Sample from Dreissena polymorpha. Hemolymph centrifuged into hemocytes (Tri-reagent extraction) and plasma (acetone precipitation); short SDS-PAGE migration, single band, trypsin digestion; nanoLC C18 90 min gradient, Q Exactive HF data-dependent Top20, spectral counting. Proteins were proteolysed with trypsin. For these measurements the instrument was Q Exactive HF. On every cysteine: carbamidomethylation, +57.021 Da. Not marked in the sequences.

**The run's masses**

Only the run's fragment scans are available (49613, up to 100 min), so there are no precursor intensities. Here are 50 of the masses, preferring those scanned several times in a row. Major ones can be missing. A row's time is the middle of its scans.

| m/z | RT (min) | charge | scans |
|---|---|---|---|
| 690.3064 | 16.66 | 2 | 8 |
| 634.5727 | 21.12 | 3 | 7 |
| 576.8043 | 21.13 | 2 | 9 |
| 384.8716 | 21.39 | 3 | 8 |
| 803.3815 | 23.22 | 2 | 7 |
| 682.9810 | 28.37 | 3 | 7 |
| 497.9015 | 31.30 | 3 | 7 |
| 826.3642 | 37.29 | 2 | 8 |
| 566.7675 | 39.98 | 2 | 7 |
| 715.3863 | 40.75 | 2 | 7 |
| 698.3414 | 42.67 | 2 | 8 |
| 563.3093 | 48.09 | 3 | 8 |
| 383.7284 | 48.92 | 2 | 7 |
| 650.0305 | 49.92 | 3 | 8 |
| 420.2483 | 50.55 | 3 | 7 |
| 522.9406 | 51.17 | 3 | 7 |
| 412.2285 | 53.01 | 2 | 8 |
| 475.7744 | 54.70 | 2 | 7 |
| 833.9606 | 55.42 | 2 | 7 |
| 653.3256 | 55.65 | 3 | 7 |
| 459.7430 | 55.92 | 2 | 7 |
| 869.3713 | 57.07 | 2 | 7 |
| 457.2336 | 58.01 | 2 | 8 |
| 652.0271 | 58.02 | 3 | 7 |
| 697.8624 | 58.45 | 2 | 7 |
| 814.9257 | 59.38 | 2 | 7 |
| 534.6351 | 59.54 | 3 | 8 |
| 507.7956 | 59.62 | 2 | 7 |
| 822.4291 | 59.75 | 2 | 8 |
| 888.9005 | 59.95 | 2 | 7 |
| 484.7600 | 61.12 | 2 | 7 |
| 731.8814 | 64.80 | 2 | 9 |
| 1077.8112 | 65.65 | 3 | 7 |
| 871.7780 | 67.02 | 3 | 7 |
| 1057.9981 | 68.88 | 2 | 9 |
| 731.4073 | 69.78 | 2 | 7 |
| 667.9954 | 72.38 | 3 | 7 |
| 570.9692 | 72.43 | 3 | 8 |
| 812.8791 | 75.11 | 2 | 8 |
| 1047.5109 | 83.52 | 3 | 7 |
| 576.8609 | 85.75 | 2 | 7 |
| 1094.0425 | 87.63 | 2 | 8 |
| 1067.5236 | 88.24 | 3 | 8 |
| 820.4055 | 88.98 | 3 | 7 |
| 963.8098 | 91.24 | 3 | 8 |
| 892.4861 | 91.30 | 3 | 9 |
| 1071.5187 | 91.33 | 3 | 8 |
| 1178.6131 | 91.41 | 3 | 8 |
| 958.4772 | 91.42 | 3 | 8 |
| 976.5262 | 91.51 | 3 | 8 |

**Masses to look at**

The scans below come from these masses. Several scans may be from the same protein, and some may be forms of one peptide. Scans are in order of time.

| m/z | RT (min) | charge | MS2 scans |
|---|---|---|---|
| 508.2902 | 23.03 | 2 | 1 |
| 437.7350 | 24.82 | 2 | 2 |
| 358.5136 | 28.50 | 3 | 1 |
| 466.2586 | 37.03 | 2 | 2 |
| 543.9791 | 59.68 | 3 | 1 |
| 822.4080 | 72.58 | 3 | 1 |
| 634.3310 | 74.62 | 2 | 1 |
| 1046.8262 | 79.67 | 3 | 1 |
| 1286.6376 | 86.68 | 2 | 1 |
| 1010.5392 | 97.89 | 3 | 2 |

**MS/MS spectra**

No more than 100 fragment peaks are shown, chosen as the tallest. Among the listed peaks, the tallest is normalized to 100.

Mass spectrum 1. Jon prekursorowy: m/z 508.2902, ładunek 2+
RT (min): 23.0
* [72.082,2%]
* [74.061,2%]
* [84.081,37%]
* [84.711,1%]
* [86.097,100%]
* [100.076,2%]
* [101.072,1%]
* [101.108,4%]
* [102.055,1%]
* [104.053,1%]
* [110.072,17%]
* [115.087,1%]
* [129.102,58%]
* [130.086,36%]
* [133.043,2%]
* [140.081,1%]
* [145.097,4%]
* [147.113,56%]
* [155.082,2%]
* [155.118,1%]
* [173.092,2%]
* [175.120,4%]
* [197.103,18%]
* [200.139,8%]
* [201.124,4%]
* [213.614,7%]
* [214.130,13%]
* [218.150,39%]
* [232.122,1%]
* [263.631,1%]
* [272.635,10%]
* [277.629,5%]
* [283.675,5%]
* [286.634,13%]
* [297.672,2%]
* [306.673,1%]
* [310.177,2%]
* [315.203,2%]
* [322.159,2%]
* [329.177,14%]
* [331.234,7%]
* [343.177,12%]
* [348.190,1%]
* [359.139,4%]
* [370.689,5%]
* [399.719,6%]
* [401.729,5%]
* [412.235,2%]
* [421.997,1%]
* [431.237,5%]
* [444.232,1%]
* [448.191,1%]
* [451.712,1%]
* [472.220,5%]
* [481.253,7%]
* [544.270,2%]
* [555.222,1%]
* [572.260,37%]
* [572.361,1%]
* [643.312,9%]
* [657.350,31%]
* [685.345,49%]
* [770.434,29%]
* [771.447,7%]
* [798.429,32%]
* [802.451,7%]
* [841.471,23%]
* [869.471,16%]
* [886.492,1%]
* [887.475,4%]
Explained peaks: 147.11 y1, 218.15 y2, 331.23 y3, 802.45 y7, 401.73 y7(2+), 214.13 b2, 412.24 b4, 572.26 b5, 286.63 b5(2+), 685.35 b6, 343.18 b6(2+), 798.43 b7, 399.72 b7(2+), 869.47 b8, 129.10 y1-H2O, 130.09 y1-NH3, 200.14 y2-H2O, 201.12 y2-NH3, 197.10 b2-NH3, 277.63 b5-H2O(2+), 544.27 a5, 657.35 a6, 770.43 a7, 841.47 a8, 359.14 internal-PTC, 472.22 internal-PTCI, 74.06 imm(T), 84.08 imm(K-NH3), 86.10 imm(L/I), 101.11 imm(K), 133.04 imm(C(cam))
Likeliest peptide: GRPTCILAK
Conf.: secure
Protein: transketolase (DPMN_120763, A0A9D4JSG3)

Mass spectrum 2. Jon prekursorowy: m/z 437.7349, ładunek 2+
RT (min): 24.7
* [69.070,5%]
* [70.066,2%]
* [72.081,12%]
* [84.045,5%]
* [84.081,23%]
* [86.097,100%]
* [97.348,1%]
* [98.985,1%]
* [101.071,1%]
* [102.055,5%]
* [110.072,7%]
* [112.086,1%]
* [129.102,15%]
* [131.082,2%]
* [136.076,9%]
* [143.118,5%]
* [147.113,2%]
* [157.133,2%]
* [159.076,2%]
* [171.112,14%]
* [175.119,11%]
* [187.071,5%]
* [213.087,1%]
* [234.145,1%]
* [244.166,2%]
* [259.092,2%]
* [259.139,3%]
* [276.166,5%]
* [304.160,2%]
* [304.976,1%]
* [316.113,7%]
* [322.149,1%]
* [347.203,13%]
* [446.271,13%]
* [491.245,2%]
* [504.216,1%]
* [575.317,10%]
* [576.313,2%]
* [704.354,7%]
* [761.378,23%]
Explained peaks: 175.12 y1, 276.17 y2, 347.20 y3, 446.27 y4, 575.32 y5, 704.35 y6, 761.38 y7, 171.11 b2, 259.14 y2-NH3, 143.12 a2, 159.08 internal-GE-CO, 187.07 internal-GE, 259.09 internal-EE, 316.11 internal-GEE, 72.08 imm(V), 84.05 imm(E-H2O), 86.10 imm(L/I), 102.06 imm(E), 112.09 imm(R-NH3)
Likeliest peptide: IGEEVATR
Conf.: secure
Protein: transketolase (DPMN_120763, A0A9D4JSG3)

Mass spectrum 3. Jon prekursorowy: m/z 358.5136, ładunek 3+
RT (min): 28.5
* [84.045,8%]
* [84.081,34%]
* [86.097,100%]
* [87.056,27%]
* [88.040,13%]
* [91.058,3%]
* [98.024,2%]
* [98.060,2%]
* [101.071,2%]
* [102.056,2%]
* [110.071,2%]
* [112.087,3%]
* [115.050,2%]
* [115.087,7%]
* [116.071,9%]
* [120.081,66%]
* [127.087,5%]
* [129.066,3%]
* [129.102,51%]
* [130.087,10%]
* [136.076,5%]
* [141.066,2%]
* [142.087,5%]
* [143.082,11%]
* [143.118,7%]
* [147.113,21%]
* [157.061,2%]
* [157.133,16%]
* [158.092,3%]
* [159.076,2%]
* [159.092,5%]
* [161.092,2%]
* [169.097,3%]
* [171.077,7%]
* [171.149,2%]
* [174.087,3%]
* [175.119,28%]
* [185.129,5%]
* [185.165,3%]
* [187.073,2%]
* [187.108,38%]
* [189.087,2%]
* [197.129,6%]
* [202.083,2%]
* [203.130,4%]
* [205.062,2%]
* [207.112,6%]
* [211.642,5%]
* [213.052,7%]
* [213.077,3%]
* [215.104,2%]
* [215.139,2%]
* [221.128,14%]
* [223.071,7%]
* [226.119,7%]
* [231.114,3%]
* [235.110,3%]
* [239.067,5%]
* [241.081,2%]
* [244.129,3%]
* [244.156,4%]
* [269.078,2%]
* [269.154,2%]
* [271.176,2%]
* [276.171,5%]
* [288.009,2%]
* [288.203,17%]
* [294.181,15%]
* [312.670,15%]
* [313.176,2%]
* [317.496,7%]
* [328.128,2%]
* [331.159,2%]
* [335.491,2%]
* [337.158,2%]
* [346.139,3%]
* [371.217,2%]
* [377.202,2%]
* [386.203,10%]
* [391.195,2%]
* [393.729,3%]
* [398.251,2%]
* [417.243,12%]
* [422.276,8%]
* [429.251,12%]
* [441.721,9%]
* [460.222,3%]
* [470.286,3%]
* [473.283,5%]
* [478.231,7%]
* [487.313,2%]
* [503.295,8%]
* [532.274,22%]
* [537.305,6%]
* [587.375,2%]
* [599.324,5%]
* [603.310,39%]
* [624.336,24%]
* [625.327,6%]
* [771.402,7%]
Explained peaks: 147.11 y1, 294.18 y2, 422.28 y3, 211.64 y3(2+), 537.31 y4, 269.15 y4(2+), 624.34 y5, 312.67 y5(2+), 771.40 y6, 386.20 y6(2+), 202.08 b2, 129.10 y1-H2O, 130.09 y1-NH3, 276.17 y2-H2O, 203.13 y3-NH3(2+), 377.20 y6-H2O(2+), 87.06 a1, 174.09 a2, 331.16 internal-SDK, 391.20 internal-DKF, 478.23 internal-FSDK, 84.08 imm(K-NH3), 88.04 imm(D), 120.08 imm(F)
Likeliest peptide: NSTFSDKFK
Conf.: secure
Protein: transketolase (DPMN_120763, A0A9D4JSG3)

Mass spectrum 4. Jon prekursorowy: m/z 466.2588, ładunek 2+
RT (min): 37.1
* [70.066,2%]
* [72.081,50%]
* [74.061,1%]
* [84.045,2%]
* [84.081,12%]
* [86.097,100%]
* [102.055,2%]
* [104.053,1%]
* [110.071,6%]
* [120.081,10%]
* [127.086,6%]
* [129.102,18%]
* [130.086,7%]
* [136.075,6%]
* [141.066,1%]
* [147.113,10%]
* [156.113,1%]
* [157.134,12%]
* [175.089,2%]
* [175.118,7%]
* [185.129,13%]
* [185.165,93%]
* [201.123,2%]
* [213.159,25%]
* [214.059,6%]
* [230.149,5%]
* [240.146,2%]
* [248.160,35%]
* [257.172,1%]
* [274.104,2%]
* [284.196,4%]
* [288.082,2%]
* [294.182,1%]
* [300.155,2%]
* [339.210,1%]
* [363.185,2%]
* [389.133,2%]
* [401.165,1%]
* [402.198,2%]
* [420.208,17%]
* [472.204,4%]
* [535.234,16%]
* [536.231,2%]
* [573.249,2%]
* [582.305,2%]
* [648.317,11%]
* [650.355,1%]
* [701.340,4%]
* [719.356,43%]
Explained peaks: 147.11 y1, 248.16 y2, 363.19 y3, 420.21 y4, 535.23 y5, 648.32 y6, 719.36 y7, 213.16 b2, 284.20 b3, 129.10 y1-H2O, 130.09 y1-NH3, 230.15 y2-H2O, 402.20 y4-H2O, 701.34 y7-H2O, 185.17 a2, 157.13 internal-IA-CO, 185.13 internal-IA, 274.10 internal-GDT, 288.08 internal-DGD, 300.16 internal-ALD, 389.13 internal-DGDT, 401.17 internal-LDGD, 72.08 imm(V), 74.06 imm(T), 84.08 imm(K-NH3), 86.10 imm(L/I)
Likeliest peptide: VIALDGDTK
Conf.: secure
Protein: transketolase (DPMN_120763, A0A9D4JSG3)

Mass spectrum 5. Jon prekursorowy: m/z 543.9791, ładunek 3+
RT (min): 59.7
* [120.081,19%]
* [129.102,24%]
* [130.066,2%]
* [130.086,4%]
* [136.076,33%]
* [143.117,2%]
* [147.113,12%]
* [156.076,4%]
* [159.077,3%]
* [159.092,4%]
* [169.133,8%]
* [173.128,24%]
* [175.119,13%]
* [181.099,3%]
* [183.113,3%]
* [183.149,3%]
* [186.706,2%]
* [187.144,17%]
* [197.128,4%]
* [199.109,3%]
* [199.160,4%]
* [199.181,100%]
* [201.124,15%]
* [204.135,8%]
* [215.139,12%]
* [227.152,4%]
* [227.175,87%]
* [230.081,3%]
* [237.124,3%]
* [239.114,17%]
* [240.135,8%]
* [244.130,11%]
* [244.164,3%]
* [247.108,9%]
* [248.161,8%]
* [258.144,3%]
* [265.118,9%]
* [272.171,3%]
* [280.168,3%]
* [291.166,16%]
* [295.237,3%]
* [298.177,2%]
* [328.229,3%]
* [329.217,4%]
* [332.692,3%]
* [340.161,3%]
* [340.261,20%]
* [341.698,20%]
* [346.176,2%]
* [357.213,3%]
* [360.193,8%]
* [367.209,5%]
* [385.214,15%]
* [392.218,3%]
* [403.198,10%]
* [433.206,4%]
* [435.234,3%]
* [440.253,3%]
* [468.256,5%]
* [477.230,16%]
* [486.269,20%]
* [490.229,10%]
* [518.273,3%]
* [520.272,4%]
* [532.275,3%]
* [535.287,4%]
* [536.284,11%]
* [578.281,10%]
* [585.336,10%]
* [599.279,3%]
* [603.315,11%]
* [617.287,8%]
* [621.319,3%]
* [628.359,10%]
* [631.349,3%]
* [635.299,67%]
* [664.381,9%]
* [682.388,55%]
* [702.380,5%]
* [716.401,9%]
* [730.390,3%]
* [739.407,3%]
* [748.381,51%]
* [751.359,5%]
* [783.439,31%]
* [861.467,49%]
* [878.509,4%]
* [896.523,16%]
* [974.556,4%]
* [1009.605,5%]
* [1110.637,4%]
Explained peaks: 147.11 y1, 248.16 y2, 385.21 y3, 486.27 y4, 585.34 y5, 682.39 y6, 341.70 y6(2+), 783.44 y7, 392.22 y7(2+), 896.52 y8, 1009.61 y9, 1110.64 y10, 201.12 b2, 258.14 b3, 357.21 b4, 520.27 b5, 621.32 b6, 129.10 y1-H2O, 130.09 y1-NH3, 367.21 y3-H2O, 468.26 y4-H2O, 664.38 y6-H2O, 332.69 y6-H2O(2+), 878.51 y8-H2O, 440.25 y8-NH3(2+), 628.36 y11-H2O(2+), 183.11 b2-H2O, 240.14 b3-H2O, 603.32 b6-H2O, 716.40 b7-H2O, 173.13 a2, 329.22 a4, 244.13 internal-SGV, 280.17 internal-TPV-H2O, 298.18 internal-TPV, 340.16 internal-THT, 435.23 internal-PVTH, 536.28 internal-PVTHT, 136.08 imm(Y)
Likeliest peptide: LSGVYTIITPVTHTK
Conf.: secure
Protein: Fibrinogen C-terminal domain-containing protein (DPMN_173084, A0A9D4IGM4)

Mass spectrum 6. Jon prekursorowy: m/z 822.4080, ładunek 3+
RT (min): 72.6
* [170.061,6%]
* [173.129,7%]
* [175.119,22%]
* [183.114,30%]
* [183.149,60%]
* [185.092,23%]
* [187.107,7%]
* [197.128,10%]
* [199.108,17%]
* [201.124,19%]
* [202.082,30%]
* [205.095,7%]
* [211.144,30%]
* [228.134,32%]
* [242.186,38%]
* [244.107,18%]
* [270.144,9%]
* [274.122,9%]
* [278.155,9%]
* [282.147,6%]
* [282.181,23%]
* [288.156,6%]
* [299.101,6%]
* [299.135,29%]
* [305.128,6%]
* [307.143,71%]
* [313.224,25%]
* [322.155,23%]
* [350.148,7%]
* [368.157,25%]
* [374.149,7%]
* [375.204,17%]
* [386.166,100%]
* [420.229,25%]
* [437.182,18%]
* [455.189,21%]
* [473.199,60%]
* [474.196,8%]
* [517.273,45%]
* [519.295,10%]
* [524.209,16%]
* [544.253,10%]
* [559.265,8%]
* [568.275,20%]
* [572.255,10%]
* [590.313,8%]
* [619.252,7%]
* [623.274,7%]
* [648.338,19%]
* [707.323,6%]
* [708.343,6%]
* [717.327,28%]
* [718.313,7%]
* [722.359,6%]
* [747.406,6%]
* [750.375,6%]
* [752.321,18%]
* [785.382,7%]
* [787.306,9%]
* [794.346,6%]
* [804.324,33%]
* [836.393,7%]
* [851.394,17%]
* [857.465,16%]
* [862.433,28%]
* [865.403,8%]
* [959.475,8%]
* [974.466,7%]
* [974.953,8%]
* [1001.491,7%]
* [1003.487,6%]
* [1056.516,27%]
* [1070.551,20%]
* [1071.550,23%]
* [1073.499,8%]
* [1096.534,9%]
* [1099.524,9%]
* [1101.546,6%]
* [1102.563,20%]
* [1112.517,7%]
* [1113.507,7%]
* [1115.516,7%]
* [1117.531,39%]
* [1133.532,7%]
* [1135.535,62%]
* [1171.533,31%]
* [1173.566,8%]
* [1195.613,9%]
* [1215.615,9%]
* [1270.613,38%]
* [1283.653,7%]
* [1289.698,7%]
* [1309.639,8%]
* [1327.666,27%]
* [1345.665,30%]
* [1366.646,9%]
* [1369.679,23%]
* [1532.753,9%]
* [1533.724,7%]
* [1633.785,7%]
Explained peaks: 307.14 y2, 420.23 y3, 519.30 y4, 648.34 y5, 747.41 y6, 862.43 y7, 1056.52 y9, 1171.53 y10, 1270.61 y11, 1369.68 y12, 1532.75 y13, 1633.79 y14, 974.95 y16(2+), 1112.52 y19(2+), 242.19 b2, 313.22 b3, 1096.53 b9, 1195.61 b10, 851.39 b15-NH3(2+), 474.20 internal-GWET
Likeliest peptide: LKAFGWETYVVDGHDVEVLCK
Conf.: secure
Protein: transketolase (DPMN_120763, A0A9D4JSG3)

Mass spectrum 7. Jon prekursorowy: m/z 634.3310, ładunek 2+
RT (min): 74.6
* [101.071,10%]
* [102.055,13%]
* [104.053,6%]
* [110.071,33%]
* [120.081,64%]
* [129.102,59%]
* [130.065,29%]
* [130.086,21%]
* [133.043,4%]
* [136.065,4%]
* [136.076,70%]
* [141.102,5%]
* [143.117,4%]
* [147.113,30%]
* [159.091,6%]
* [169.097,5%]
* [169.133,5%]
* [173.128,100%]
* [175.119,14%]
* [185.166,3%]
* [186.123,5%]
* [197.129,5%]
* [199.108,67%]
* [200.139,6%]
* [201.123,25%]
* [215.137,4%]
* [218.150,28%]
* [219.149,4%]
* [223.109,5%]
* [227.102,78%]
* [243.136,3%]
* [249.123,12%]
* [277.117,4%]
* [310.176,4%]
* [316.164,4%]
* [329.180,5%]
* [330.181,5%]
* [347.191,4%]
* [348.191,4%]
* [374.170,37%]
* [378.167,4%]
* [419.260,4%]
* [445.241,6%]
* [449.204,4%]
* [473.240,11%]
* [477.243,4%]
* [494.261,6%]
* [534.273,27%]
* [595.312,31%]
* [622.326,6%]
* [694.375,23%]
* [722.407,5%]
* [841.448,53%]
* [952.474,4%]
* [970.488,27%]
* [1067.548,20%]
Explained peaks: 147.11 y1, 218.15 y2, 347.19 y3, 494.26 y4, 595.31 y5, 694.38 y6, 841.45 y7, 970.49 y8, 1067.55 y9, 534.27 y9(2+), 201.12 b2, 129.10 y1-H2O, 130.09 y1-NH3, 200.14 y2-H2O, 329.18 y3-H2O, 952.47 y8-H2O, 173.13 a2, 199.11 internal-PE-CO, 227.10 internal-PE, 249.12 internal-TF, 277.12 internal-EF, 330.18 internal-FVT-H2O, 348.19 internal-FVT, 374.17 internal-PEF, 378.17 internal-TFE, 449.20 internal-TFEA, 473.24 internal-PEFV, 102.06 imm(E), 120.08 imm(F)
Likeliest peptide: SLPEFVTFEAK
Conf.: secure
Protein: SRCR domain-containing protein (DPMN_063644, A0A9D4HIS6)

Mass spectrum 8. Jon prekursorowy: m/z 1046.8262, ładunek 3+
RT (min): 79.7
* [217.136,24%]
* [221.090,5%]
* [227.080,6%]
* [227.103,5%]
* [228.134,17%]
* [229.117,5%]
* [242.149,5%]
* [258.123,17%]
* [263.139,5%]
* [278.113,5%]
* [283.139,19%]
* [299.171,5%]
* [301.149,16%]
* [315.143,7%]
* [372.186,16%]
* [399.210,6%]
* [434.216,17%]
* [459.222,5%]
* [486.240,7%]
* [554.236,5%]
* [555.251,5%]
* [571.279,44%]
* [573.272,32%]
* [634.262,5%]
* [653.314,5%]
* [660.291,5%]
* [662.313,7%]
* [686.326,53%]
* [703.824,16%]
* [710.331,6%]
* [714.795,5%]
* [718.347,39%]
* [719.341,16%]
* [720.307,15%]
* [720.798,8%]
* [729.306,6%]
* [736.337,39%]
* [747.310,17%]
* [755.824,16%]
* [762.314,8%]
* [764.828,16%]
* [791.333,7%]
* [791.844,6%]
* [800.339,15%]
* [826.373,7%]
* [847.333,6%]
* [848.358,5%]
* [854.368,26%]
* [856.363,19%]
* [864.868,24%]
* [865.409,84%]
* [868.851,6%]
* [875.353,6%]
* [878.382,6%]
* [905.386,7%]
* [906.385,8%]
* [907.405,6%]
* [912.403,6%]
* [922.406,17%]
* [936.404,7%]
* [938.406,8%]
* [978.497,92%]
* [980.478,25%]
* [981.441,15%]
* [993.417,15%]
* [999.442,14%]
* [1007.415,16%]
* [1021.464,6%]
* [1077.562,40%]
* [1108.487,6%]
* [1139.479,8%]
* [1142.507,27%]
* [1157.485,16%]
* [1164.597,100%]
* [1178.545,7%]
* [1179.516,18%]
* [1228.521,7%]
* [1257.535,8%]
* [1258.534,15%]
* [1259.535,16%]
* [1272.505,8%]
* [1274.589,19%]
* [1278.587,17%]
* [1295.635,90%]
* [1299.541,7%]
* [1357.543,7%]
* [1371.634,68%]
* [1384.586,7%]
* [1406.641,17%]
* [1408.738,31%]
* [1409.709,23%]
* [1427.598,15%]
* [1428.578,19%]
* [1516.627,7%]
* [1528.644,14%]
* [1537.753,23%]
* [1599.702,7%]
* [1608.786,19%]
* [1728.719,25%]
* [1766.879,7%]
Explained peaks: 434.22 y3, 571.28 y4, 718.35 y5, 865.41 y6, 978.50 y7, 1077.56 y8, 1164.60 y9, 1295.64 y10, 1408.74 y11, 1537.75 y12, 1608.79 y13, 1766.88 y15, 301.15 b3, 372.19 b4, 459.22 b5, 573.27 b6, 660.29 b7, 854.37 b9, 1299.54 b13, 729.31 b15(2+), 1528.64 b16, 764.83 b16(2+), 1599.70 b17, 800.34 b17(2+), 1728.72 b18, 864.87 b18(2+), 1278.59 y10-NH3, 283.14 b3-H2O, 555.25 b6-H2O, 720.31 b15-H2O(2+), 720.80 b15-NH3(2+), 755.82 b16-H2O(2+), 791.33 b17-H2O(2+), 791.84 b17-NH3(2+), 856.36 b18-NH3(2+), 912.40 b19-H2O(2+), 1274.59 b25-H2O(2+)
Likeliest peptide: ATQASNSGHPTSCASAAEIMSVLFFHQMR isolated at M+2
Conf.: secure
Protein: transketolase (DPMN_120763, A0A9D4JSG3)

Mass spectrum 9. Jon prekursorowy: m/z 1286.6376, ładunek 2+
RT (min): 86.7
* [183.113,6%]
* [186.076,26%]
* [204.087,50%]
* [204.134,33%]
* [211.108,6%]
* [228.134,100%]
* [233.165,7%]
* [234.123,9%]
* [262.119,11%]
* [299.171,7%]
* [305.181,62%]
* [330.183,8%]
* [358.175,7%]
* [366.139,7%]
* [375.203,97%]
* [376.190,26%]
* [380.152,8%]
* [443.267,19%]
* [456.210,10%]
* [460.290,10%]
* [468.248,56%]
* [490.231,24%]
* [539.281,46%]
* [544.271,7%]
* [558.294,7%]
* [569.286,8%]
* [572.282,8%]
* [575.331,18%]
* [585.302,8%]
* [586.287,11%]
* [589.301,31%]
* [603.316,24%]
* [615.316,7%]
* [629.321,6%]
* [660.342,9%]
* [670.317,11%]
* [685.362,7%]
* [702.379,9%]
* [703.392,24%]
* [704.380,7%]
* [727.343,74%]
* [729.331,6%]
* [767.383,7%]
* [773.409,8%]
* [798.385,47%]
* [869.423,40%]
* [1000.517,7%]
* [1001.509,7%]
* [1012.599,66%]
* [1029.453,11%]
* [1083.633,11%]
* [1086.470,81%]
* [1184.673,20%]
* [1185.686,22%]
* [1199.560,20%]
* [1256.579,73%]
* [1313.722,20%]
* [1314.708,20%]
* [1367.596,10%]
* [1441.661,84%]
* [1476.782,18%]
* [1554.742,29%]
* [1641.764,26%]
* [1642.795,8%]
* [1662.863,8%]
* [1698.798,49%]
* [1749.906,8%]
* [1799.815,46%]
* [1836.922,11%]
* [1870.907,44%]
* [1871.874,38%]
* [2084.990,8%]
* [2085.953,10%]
Explained peaks: 204.13 y2, 305.18 y3, 468.25 y4, 539.28 y5, 670.32 y6, 727.34 y7, 798.39 y8, 869.42 y9, 1029.45 y10, 1086.47 y11, 1199.56 y12, 1256.58 y13, 1441.66 y15, 1554.74 y16, 1641.76 y17, 1698.80 y18, 1799.82 y19, 1870.91 y20, 2084.99 y22, 228.13 b2, 375.20 b3, 603.32 b5, 702.38 b6, 773.41 b7, 1367.60 y14-NH3, 211.11 b2-NH3, 358.18 b3-NH3, 585.30 b5-H2O, 586.29 b5-NH3, 685.36 b6-NH3, 1000.52 b10-H2O, 1001.51 b10-NH3, 234.12 internal-NF-CO, 262.12 internal-NF, 299.17 internal-LGQ, 376.19 internal-FID, 490.23 internal-NFID
Likeliest peptide: LNFIDVATGSLGQGLGCAAGMAYTGK
Conf.: probable
Protein: transketolase (DPMN_120763, A0A9D4JSG3)

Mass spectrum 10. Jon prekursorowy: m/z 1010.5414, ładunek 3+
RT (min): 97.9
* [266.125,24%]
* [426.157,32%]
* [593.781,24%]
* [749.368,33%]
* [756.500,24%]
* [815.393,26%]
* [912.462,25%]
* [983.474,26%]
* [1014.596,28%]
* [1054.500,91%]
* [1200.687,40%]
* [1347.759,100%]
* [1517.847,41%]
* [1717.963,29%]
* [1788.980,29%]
Explained peaks: 756.50 y6, 1014.60 y8, 1200.69 y10, 1347.76 y11, 1517.85 y13, 1717.96 y15, 1788.98 y16, 266.13 b3, 426.16 b4, 749.37 b7, 983.47 b9, 1054.50 b10
Likeliest peptide: GHACPILYAAWAEAGLFSVEELLNLRK isolated at M+1
Conf.: probable
Protein: transketolase (DPMN_120763, A0A9D4JSG3)

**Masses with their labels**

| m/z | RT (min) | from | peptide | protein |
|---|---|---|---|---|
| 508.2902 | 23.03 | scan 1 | GRPTCILAK | transketolase (A0A9D4JSG3) |
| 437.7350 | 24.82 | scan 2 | IGEEVATR | transketolase (A0A9D4JSG3) |
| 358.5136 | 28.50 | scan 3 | NSTFSDKFK | transketolase (A0A9D4JSG3) |
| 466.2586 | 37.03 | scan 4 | VIALDGDTK | transketolase (A0A9D4JSG3) |
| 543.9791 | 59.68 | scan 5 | LSGVYTIITPVTHTK | Fibrinogen C-terminal domain-containing protein (A0A9D4IGM4) |
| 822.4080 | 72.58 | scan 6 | LKAFGWETYVVDGHDVEVLCK | transketolase (A0A9D4JSG3) |
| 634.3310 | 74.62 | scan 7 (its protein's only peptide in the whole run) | SLPEFVTFEAK | SRCR domain-containing protein (A0A9D4HIS6) (rests on one peptide) |
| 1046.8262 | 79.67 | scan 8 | ATQASNSGHPTSCASAAEIMSVLFFHQMR isolated at M+2 | transketolase (A0A9D4JSG3) |
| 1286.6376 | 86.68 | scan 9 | LNFIDVATGSLGQGLGCAAGMAYTGK | transketolase (A0A9D4JSG3) |
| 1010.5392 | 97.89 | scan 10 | GHACPILYAAWAEAGLFSVEELLNLRK isolated at M+1 | transketolase (A0A9D4JSG3) |

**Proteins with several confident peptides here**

- Scans 1, 2, 3, 4, 6, 8, 9 and 10: 8 peptides of transketolase (DPMN_120763, A0A9D4JSG3). These scans cover residues 29-57, 76-102, 115-140, 206-226, 236-244, 315-322 and 339-356 of its 625 residues.